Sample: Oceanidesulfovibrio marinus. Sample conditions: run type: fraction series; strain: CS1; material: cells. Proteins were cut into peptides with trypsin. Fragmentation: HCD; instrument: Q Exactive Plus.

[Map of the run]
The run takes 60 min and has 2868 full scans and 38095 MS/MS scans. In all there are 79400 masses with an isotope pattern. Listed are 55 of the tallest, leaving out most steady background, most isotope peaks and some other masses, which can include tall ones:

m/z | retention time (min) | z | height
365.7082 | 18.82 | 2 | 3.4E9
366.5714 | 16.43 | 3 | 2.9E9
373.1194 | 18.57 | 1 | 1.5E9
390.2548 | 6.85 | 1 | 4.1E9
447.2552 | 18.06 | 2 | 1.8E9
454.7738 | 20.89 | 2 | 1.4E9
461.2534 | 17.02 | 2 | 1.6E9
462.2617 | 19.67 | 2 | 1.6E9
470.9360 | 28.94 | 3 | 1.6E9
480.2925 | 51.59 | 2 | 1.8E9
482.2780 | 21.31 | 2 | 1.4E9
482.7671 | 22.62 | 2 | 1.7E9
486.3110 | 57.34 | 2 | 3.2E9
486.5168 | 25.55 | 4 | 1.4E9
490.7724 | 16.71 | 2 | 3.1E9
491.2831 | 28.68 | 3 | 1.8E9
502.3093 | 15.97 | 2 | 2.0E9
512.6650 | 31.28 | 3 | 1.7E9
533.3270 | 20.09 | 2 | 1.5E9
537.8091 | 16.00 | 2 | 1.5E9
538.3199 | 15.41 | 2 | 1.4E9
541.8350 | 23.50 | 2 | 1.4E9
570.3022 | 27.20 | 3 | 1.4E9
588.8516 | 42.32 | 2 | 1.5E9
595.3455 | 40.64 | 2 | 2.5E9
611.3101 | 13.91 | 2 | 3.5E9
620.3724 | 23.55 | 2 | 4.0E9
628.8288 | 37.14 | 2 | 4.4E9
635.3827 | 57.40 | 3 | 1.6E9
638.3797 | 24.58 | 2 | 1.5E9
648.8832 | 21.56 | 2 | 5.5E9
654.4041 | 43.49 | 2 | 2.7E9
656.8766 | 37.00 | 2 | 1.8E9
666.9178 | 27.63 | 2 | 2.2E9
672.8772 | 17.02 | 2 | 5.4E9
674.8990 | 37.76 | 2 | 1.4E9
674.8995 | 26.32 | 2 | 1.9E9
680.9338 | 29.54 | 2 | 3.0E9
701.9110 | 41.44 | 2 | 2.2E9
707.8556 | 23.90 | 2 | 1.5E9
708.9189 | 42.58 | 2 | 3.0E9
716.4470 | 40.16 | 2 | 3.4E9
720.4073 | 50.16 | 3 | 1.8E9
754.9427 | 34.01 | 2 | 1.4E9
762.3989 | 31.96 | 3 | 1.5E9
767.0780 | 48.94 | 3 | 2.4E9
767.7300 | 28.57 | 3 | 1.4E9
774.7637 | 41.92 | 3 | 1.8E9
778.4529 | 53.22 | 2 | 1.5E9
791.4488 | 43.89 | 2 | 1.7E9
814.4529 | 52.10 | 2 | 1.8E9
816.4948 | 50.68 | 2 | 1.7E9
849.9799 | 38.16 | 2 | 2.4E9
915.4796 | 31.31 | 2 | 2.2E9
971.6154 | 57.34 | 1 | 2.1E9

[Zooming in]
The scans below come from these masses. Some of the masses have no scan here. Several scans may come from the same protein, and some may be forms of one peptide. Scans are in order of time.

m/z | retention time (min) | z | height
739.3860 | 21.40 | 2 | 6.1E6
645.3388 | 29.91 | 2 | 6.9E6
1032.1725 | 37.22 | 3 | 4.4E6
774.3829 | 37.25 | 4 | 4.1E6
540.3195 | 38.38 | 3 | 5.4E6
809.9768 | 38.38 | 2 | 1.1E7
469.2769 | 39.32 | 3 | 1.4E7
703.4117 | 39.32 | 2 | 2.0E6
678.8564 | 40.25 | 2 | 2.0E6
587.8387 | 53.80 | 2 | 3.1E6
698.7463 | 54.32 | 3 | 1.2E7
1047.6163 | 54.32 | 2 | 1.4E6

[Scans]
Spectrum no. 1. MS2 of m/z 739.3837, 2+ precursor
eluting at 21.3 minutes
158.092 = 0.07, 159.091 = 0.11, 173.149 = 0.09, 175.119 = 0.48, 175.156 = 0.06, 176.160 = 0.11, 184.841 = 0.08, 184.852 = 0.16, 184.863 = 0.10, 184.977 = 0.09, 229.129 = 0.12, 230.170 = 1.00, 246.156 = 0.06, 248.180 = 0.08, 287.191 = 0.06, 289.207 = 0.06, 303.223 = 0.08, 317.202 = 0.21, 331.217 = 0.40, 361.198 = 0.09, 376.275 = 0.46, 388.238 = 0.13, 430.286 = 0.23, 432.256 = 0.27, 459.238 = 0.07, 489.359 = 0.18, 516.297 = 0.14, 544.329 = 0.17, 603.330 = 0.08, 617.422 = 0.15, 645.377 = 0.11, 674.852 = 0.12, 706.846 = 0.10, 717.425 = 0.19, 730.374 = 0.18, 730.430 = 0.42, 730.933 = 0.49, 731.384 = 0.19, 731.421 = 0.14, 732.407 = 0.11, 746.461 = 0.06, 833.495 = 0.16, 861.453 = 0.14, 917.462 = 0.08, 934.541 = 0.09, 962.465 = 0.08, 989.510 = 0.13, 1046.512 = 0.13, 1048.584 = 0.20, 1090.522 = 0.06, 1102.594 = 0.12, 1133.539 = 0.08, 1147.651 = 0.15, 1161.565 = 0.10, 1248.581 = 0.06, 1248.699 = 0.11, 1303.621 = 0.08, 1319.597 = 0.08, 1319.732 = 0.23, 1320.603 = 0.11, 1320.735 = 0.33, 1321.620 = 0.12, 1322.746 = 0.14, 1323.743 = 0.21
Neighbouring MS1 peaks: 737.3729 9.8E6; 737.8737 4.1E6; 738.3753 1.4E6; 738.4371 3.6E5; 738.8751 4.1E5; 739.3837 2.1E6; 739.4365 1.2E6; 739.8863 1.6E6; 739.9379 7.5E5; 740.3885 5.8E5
Marked peaks: intact tag at 230.17; y1 at 175.12; y4 at 432.26; b1 at 317.20; b5 at 731.38; precursor-H2O++ at 730.37; b3 at 516.30; b7 at 1046.51; b2 at 388.24; y2-NH3 at 229.13; imm W at 159.09; y10 at 1161.57; b8 at 1133.54; b6 at 917.46; y8 at 962.47; b4 at 603.33; y1-NH3 at 158.09; y9 at 1090.52; y2 at 246.16; a1 at 289.21
Likeliest peptide: [+229.1629]-SAQSQWESVAR (confidence 0.99)
Looks chimeric with: [+229.1629]-TVNTSEQLK[+229.1629] (2+), giving y1 at 376.28; b2 at 430.29; y2 at 489.36; b3 at 544.33; y3 at 617.42; b4 at 645.38; b5 at 732.41; y4 at 746.46; y5 at 833.50; b6 at 861.45; y6 at 934.54; b7 at 989.51; y7 at 1048.58; b8 at 1102.59; y8 at 1147.65

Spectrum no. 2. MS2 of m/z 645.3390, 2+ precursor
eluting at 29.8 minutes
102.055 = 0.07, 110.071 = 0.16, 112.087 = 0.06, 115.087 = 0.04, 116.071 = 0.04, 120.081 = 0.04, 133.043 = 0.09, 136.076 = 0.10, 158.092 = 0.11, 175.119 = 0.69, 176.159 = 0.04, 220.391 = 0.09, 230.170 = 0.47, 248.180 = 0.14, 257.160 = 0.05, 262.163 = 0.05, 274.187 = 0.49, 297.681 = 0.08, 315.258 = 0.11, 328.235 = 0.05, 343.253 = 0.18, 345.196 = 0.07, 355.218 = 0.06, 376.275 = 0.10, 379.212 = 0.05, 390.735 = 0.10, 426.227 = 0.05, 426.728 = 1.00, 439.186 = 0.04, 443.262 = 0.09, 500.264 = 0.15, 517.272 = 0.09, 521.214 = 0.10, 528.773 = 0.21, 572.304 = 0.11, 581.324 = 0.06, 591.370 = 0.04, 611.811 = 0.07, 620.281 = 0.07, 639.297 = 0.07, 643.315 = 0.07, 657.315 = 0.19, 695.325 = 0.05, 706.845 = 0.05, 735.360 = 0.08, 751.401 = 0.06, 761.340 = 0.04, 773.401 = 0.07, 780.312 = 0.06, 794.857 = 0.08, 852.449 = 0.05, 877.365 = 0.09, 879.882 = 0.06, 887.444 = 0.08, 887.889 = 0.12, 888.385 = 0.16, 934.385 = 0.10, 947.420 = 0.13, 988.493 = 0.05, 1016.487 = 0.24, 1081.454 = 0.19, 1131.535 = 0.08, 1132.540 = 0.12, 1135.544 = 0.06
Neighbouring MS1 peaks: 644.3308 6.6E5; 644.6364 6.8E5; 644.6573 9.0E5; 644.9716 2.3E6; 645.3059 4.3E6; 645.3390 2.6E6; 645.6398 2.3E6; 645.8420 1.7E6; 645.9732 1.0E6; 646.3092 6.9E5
Marked peaks: y1 at 175.12; y2 at 274.19; intact tag at 230.17; b6 at 1016.49; b1 at 343.25; y7 at 947.42; y1-NH3 at 158.09; a1 at 315.26; y4 at 517.27; b5 at 887.44; imm E at 102.06; b4 at 773.40; imm R-NH3 at 112.09; y2-NH3 at 257.16; a6 at 988.49; y6 at 761.34
Likeliest peptide: [+229.1629]-IWDENEVR (confidence 0.99)

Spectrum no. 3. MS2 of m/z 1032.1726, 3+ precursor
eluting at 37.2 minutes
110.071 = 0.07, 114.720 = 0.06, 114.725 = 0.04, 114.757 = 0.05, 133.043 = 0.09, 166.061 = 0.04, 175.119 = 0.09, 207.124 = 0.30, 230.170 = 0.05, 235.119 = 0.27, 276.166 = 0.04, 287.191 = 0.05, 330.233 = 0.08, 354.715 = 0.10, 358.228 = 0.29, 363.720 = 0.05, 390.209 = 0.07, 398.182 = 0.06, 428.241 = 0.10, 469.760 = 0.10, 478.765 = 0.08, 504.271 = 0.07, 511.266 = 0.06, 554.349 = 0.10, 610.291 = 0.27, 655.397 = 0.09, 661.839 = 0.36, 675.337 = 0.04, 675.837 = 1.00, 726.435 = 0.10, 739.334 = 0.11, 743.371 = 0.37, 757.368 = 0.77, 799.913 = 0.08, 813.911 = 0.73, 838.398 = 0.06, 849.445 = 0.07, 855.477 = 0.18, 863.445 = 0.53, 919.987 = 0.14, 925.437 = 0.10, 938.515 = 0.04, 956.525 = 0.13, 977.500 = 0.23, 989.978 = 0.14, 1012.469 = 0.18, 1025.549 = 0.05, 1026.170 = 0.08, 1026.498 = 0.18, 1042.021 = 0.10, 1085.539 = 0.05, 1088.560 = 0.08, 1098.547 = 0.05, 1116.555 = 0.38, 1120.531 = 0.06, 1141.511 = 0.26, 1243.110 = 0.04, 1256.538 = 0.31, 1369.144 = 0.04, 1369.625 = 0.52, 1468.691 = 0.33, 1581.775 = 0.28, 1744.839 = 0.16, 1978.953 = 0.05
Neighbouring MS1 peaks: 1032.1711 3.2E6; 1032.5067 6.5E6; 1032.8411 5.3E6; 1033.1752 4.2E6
Marked peaks: b11++ at 675.84; b12++ at 757.37; b13++ at 813.91; b14++ at 863.45; y12 at 1369.63; b9 at 1116.56; y13 at 1468.69; y11 at 1256.54; PH-CO internal at 207.12; b2 at 358.23; y14 at 1581.78; PH internal at 235.12; y5 at 610.29; y10 at 1141.51; b16++ at 977.50; b7 at 855.48; y9 at 1012.47; precursor-NH3+++ at 1026.50; y15 at 1744.84; b15++ at 919.99; y17++ at 989.98; b8 at 956.53; y6 at 739.33; b4 at 554.35; y8 at 925.44; b17++ at 1042.02; b6 at 726.44; b5 at 655.40; y1 at 175.12; imm C(cam) at 133.04; a2 at 330.23; precursor-H2O+++ at 1026.17; a9 at 1088.56; imm H at 110.07; y3 at 390.21; PHY internal at 398.18; PHYL internal at 511.27; y7 at 838.40; intact tag at 230.17; b9-H2O at 1098.55; b1 at 287.19; y17 at 1978.95; b18++ at 1085.54; y2 at 276.17; b21++ at 1243.11; y24++ at 1369.14; b8-H2O at 938.52
Likeliest peptide: [+229.1629]-GAPVTAETC[+57.0215]PHYLVLDESSVEGYNTR (confidence 0.99)

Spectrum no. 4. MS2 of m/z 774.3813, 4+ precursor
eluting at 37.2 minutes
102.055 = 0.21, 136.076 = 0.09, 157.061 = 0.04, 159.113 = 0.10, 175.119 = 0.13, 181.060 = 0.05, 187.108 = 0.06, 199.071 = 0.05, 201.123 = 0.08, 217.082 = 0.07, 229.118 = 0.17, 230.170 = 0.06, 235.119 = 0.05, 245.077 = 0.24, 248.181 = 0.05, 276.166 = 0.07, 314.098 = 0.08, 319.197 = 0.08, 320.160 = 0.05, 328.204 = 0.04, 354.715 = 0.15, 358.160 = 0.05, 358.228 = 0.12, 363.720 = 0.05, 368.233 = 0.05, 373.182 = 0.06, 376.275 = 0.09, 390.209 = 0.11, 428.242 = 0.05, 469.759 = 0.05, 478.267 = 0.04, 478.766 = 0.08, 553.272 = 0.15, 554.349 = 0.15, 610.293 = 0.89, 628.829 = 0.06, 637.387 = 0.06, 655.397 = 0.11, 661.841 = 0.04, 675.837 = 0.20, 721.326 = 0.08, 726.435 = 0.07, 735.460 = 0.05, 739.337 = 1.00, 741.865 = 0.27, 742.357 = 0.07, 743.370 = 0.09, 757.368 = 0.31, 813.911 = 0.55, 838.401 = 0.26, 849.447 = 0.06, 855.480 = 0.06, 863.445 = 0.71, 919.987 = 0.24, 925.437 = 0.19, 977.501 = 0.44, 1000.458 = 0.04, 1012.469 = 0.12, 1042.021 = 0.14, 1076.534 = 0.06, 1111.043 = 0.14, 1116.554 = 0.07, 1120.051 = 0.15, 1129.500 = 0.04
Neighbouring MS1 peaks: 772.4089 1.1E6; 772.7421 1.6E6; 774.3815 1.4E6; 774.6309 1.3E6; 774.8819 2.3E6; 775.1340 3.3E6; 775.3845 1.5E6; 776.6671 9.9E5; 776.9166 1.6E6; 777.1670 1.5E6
The same neutral mass as scan 3, in a different charge state and at about the same time. Shared peaks include scan 3's y1, y2, y3, y5, y6, y7, y8 and y9.
Marked peaks: y6 at 739.34; y5 at 610.29; b14++ at 863.45; b13++ at 813.91; b16++ at 977.50; b12++ at 757.37; y7 at 838.40; DE internal at 245.08; b15++ at 919.99; imm E at 102.06; b11++ at 675.84; y8 at 925.44; LD internal at 229.12; b19-H2O++ at 1120.05; b4 at 554.35; y4 at 553.27; b17++ at 1042.02; y1 at 175.12; b2 at 358.23; y9 at 1012.47; b5 at 655.40; y3 at 390.21; SV-CO internal at 159.11; imm Y at 136.08; y6-H2O at 721.33; VT internal at 201.12; y2 at 276.17; ES internal at 217.08; b9 at 1116.55; b6 at 726.44; b18-H2O++ at 1076.53; y3-NH3 at 373.18; b5-H2O at 637.39; SV internal at 187.11; b7 at 855.48; intact tag at 230.17; LDE internal at 358.16; ES-H2O internal at 199.07; PH internal at 235.12
Likeliest peptide: [+229.1629]-GAPVTAETC[+57.0215]PHYLVLDESSVEGYNTR (confidence 0.99)

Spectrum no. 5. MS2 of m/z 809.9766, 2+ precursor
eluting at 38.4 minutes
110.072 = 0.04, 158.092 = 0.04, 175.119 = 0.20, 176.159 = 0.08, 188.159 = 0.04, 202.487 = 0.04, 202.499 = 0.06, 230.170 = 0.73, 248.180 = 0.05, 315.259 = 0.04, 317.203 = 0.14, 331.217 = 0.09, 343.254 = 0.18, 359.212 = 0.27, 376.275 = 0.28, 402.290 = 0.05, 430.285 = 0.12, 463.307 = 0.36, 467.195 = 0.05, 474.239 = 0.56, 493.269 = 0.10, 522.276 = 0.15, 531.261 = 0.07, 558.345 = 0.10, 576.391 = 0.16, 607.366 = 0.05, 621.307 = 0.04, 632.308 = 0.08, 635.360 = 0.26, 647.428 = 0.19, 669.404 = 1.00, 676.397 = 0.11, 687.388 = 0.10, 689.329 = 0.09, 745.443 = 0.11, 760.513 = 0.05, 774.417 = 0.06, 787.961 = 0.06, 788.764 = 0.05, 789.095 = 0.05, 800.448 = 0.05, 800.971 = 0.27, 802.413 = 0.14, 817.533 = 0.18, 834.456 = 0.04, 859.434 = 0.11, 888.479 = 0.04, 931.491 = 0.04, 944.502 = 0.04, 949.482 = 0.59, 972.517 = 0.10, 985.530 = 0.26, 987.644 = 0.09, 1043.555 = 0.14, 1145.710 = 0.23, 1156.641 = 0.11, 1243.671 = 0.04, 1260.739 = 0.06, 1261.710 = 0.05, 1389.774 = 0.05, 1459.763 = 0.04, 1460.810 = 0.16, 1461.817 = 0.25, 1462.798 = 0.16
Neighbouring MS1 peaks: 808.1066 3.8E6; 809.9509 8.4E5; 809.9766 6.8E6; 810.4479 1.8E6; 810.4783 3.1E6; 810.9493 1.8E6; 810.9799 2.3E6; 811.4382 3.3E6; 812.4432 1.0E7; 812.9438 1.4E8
Marked peaks: intact tag at 230.17; b2 at 474.24; y2 at 463.31; y1 at 376.28; b1 at 359.21; precursor-H2O++ at 800.97; y10 at 1145.71; y4 at 647.43; y6 at 817.53; y3 at 576.39; b9 at 1043.56; b6 at 802.41; b10 at 1156.64; b7 at 859.43; b8 at 972.52; b5 at 689.33; a1 at 331.22; y8 at 987.64; b4 at 632.31; b3 at 531.26; y11 at 1260.74; a6 at 774.42; y5 at 760.51; b11 at 1243.67
Likeliest peptide: [+229.1629]-EDGTGLGLAISK[+229.1629] (confidence 0.99)
Looks chimeric with: [+229.1629]-SIQEFDPVGVAAR (2+), giving y1 at 175.12; b2 at 430.29; b3 at 558.35; y7 at 669.40; b4 at 687.39; b5 at 834.46; b6 at 949.48

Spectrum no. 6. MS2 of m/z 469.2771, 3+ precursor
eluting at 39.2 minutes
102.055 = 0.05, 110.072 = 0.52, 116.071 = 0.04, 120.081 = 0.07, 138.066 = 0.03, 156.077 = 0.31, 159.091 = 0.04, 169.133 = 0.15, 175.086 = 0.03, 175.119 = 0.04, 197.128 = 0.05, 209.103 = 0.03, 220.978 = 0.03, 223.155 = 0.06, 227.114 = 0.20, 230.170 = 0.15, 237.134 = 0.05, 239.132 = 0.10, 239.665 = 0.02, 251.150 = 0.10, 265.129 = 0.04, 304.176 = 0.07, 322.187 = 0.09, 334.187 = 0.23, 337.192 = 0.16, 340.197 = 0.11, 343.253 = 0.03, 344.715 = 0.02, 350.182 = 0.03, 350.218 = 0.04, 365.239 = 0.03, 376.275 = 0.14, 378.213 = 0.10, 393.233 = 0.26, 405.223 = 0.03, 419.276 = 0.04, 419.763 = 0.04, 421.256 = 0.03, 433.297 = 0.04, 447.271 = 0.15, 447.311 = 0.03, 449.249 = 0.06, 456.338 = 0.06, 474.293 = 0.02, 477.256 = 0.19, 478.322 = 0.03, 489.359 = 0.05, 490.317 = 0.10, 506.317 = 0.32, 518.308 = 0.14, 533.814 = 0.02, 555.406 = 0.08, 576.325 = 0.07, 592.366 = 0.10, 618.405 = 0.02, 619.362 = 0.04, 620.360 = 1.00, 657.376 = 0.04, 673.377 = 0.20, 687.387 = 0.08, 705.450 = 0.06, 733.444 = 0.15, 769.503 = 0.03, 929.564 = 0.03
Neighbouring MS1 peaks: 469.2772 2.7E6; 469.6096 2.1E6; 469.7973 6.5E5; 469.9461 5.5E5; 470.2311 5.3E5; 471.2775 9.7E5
Marked peaks: b3 at 620.36; imm H at 110.07; b2 at 506.32; y1 at 156.08; b1 at 393.23; PVH internal at 334.19; y2 at 227.11; y6 at 673.38; y4 at 477.26; y6++ at 337.19; intact tag at 230.17; PV-CO internal at 169.13; b4 at 733.44; IPVH internal at 447.27; PVHIA internal at 518.31; y3 at 340.20; HI internal at 251.15; y4++ at 239.13; a3 at 592.37; y3-H2O at 322.19; y5 at 576.33; a4 at 705.45; HI-CO internal at 223.16; PV internal at 197.13; VH internal at 237.13; VHI internal at 350.22; VHIA internal at 421.26; a1 at 365.24; y2-H2O at 209.10; b6 at 929.56; a2 at 478.32; y1-H2O at 138.07; b7++ at 533.81
Likeliest peptide: [+229.1629]-YLNIPVHIAH (confidence 0.99)

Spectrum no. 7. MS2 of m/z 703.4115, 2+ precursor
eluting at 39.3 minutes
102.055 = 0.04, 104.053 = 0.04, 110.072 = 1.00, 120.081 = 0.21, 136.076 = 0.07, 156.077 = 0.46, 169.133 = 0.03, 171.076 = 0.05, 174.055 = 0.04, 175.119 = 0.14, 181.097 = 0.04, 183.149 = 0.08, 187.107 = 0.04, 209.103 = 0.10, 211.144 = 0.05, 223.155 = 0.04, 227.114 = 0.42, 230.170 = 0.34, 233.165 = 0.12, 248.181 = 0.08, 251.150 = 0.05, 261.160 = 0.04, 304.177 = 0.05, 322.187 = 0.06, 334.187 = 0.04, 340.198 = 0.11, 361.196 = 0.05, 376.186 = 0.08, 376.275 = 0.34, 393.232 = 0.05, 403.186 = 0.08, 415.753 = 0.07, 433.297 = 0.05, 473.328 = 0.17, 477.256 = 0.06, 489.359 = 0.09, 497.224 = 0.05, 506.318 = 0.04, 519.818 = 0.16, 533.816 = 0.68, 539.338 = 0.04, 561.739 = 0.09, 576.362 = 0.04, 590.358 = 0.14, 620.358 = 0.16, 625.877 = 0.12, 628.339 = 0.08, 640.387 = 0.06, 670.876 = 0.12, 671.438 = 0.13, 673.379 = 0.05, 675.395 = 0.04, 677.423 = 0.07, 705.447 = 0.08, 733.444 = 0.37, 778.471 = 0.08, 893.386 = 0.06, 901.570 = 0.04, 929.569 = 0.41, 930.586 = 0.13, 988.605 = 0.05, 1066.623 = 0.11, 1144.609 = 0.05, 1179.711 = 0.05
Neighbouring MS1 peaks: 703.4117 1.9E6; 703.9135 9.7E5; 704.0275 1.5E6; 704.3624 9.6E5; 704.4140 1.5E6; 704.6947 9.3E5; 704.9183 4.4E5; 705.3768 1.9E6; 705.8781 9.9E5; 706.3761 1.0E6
The same neutral mass as scan 6, at another charge and at about the same time. Recurring here: scan 6's b4, b6, b7++, y1, y2, y3, y4 and y6.
Marked peaks: imm H at 110.07; b7++ at 533.82; y1 at 156.08; y2 at 227.11; b6 at 929.57; b4 at 733.44; intact tag at 230.17; b3 at 620.36; b8++ at 590.36; b9++ at 625.88; b7 at 1066.62; y3 at 340.20; y2-H2O at 209.10; IP-CO internal at 183.15; a4 at 705.45; imm Y at 136.08; y4 at 477.26; y3-H2O at 322.19; b1 at 393.23; HI internal at 251.15; IP internal at 211.14; b8 at 1179.71; y6 at 673.38; b2 at 506.32; PVH internal at 334.19; HI-CO internal at 223.16; a6 at 901.57
Likeliest peptide: [+229.1629]-YLNIPVHIAH (confidence 0.99)

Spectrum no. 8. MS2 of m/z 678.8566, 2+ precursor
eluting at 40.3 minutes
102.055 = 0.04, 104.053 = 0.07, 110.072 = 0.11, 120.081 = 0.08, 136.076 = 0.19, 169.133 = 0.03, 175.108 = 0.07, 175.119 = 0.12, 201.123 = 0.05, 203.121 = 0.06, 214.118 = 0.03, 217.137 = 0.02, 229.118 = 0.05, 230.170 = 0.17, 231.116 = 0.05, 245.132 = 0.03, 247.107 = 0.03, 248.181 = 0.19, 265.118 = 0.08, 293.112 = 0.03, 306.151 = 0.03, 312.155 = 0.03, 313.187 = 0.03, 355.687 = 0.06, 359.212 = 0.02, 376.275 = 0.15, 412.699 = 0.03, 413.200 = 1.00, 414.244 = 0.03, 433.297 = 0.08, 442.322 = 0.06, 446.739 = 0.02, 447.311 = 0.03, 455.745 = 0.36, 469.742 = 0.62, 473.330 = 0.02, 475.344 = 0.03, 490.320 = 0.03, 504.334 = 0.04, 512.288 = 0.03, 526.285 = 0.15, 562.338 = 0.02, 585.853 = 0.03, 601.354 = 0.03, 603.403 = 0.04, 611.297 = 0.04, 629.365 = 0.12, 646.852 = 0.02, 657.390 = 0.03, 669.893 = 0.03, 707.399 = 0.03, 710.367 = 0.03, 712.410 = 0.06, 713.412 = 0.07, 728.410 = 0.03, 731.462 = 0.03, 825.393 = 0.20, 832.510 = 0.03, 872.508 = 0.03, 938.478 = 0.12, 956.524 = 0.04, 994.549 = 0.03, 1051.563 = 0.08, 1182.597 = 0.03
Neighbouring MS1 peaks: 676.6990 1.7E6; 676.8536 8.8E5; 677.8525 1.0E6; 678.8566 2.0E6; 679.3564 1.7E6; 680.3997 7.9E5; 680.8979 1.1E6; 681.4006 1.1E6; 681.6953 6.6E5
Marked peaks: b5++ at 413.20; b6++ at 469.74; b5 at 825.39; intact tag at 230.17; b7++ at 526.29; b6 at 938.48; imm H at 110.07; b7 at 1051.56; imm M at 104.05; y2 at 175.11; MV-CO internal at 203.12; DI-CO internal at 201.12; MV internal at 231.12; DI internal at 229.12; imm E at 102.06; b3 at 611.30; b4 at 710.37; y3 at 306.15; LM internal at 245.13; b8 at 1182.60; LM-CO internal at 217.14; b1 at 359.21
Likeliest peptide: [+229.1629]-EHDVDILMVG (confidence 0.99)

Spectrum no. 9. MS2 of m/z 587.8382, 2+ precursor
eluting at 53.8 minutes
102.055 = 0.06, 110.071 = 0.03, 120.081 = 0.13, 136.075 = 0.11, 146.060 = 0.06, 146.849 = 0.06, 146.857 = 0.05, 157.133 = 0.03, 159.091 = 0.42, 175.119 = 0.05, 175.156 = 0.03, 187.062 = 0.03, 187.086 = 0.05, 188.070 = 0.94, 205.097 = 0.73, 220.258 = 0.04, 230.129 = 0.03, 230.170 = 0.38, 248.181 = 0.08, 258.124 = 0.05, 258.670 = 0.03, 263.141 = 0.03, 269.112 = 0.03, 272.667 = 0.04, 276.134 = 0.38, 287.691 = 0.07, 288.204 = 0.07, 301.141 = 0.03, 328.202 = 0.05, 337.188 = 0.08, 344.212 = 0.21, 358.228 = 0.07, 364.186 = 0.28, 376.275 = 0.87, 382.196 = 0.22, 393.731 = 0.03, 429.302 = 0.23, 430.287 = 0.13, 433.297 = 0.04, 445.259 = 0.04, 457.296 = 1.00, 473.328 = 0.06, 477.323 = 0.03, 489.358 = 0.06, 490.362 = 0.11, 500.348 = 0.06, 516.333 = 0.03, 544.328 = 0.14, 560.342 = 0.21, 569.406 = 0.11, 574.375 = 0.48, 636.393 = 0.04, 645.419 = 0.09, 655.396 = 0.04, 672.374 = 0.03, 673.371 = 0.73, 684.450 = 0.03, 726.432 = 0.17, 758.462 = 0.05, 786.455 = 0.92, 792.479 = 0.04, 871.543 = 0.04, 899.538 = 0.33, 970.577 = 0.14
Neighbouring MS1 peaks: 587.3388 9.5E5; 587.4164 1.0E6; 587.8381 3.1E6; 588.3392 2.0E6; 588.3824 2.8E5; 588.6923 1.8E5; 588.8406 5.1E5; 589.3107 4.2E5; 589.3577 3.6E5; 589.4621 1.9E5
Marked peaks: b5 at 786.46; y1 at 205.10; b4 at 673.37; imm W at 159.09; y2 at 276.13; intact tag at 230.17; b6 at 899.54; b3 at 544.33; b7 at 970.58; b1 at 358.23; imm E at 102.06; y1-H2O at 187.09; a5 at 758.46; y2-H2O at 258.12; b2 at 445.26; a6 at 871.54; a3 at 516.33
Likeliest peptide: [+229.1629]-QSVELLAW (confidence 0.99)

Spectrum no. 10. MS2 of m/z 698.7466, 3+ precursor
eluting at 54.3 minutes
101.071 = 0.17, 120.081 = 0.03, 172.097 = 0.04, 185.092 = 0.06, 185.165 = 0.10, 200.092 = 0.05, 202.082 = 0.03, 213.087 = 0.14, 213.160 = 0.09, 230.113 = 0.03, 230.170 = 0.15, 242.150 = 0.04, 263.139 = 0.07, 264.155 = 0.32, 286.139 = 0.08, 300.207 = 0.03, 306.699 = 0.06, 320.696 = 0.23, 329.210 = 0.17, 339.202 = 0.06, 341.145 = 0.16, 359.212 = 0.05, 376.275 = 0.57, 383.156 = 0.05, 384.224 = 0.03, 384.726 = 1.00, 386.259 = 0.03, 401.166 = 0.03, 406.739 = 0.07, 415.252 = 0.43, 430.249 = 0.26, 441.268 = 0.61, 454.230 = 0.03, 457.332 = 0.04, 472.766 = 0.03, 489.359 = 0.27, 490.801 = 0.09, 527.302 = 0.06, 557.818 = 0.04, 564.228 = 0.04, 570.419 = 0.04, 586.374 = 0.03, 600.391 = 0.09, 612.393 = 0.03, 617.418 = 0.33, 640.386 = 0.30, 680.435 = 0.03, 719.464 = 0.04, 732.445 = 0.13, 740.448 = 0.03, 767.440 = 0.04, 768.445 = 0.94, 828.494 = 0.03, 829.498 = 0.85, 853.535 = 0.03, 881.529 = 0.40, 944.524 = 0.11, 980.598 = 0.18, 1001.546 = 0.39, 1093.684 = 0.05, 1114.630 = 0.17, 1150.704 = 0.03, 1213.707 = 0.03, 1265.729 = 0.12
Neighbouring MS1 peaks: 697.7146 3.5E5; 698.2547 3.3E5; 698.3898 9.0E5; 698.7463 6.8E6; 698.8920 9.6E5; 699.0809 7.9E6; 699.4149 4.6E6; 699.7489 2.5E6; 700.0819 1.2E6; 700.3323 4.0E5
Marked peaks: b5 at 768.45; y5 at 829.50; y1 at 376.28; y5++ at 415.25; b6 at 881.53; y7 at 1001.55; y3 at 617.42; b4 at 640.39; y2 at 489.36; b2 at 430.25; b7 at 980.60; y8 at 1114.63; imm Q at 101.07; PDQ internal at 341.15; intact tag at 230.17; DP internal at 213.09; y4 at 732.45; b10 at 1265.73; y6 at 944.52; LV-CO internal at 185.17; LV internal at 213.16; y3-NH3 at 600.39; LGD internal at 286.14; y5-NH3++ at 406.74; b3 at 527.30; DP-CO internal at 185.09; PLQ internal at 339.20; b8 at 1093.68; b1 at 359.21; y8++ at 557.82; LQ internal at 242.15; a5 at 740.45; y6++ at 472.77; PDQL internal at 454.23; y9 at 1213.71; a4 at 612.39; b9 at 1150.70; a6 at 853.54
Likeliest peptide: [+229.1629]-EAPLQLVLGDPDQLK[+229.1629] (confidence 0.99)

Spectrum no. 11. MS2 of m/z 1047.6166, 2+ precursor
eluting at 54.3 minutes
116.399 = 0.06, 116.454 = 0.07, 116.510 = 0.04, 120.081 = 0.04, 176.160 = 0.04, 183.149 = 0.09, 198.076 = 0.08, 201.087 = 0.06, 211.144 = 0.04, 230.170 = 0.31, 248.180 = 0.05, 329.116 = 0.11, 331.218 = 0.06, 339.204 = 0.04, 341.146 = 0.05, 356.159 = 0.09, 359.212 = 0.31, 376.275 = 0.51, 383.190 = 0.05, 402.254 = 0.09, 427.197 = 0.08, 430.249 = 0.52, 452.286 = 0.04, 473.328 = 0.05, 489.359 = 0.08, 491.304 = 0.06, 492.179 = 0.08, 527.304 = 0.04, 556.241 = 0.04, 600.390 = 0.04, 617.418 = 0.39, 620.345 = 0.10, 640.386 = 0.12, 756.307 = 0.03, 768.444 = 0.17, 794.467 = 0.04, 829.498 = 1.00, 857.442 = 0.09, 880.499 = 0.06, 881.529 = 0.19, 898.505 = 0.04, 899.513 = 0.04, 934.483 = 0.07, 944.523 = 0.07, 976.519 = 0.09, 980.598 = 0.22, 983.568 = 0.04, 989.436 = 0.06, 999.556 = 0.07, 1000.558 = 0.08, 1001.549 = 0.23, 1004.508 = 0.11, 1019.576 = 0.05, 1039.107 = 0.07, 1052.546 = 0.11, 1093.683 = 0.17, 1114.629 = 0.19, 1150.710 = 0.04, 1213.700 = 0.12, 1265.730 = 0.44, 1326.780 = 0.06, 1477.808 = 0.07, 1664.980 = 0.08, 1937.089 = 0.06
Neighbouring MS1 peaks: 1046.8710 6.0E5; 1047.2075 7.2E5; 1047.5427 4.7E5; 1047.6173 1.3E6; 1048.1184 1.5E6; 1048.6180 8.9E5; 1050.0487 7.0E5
The same neutral mass as scan 10, at another charge and at about the same time. Recurring here: scan 10's y1, y2, y3, y5, y6, y7, y8 and y9.
Marked peaks: y5 at 829.50; b2 at 430.25; y1 at 376.28; b10 at 1265.73; y3 at 617.42; intact tag at 230.17; b1 at 359.21; y7 at 1001.55; b7 at 980.60; b6 at 881.53; y8 at 1114.63; b5 at 768.44; b8 at 1093.68; b4 at 640.39; y9 at 1213.70; a2 at 402.25; PL-CO internal at 183.15; y13 at 1664.98; y2 at 489.36; b12 at 1477.81; y6 at 944.52; precursor-NH3++ at 1039.11; y10 at 1326.78; a1 at 331.22; PDQ internal at 341.15; LGDP internal at 383.19; b3 at 527.30; y3-NH3 at 600.39; PLQL internal at 452.29; PLQ internal at 339.20; PL internal at 211.14; b9 at 1150.71
Likeliest peptide: [+229.1629]-EAPLQLVLGDPDQLK[+229.1629] (confidence 0.99)

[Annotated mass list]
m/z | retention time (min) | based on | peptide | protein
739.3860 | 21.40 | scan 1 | [+229.1629]-SAQSQWESVAR | Transcriptional regulator (A0ABX6NFQ4)
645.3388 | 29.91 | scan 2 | [+229.1629]-IWDENEVR | Transcriptional regulator (A0ABX6NFQ4)
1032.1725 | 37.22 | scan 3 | [+229.1629]-GAPVTAETC[+57.0215]PHYLVLDESSVEGYNTR | pyrC
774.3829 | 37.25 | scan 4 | [+229.1629]-GAPVTAETC[+57.0215]PHYLVLDESSVEGYNTR | pyrC
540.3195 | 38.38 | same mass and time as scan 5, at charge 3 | [+229.1629]-EDGTGLGLAISK[+229.1629] | histidine kinase (A0A6P1ZCU0)
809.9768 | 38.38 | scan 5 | [+229.1629]-EDGTGLGLAISK[+229.1629] | histidine kinase (A0A6P1ZCU0)
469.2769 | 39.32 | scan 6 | [+229.1629]-YLNIPVHIAH | pyrC
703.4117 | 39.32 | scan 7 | [+229.1629]-YLNIPVHIAH | pyrC
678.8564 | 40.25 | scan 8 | [+229.1629]-EHDVDILMVG | Adenylyl-sulfate reductase subunit alpha (A0A6P1ZPA3)
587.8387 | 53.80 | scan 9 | [+229.1629]-QSVELLAW | pyrC
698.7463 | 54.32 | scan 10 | [+229.1629]-EAPLQLVLGDPDQLK[+229.1629] | histidine kinase (A0A6P1ZCU0)
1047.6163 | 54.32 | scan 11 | [+229.1629]-EAPLQLVLGDPDQLK[+229.1629] | histidine kinase (A0A6P1ZCU0)

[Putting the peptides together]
- Scans 1 and 2: 2 peptides of Transcriptional regulator (E8L03_11085, A0ABX6NFQ4). These scans cover residues 165-175 and 211-218 of its 275 residues.
- Scans 3, 4, 6, 7 and 9: 3 peptides of Dihydroorotase (pyrC, A0ABX6NHQ6). These scans cover residues 224-233, 238-245 and 250-275 of its 422 residues.
- Scans 5, 10 and 11: 2 peptides of histidine kinase (DQK91_19305, A0A6P1ZCU0). These scans cover residues 371-385 and 449-460 of its 493 residues.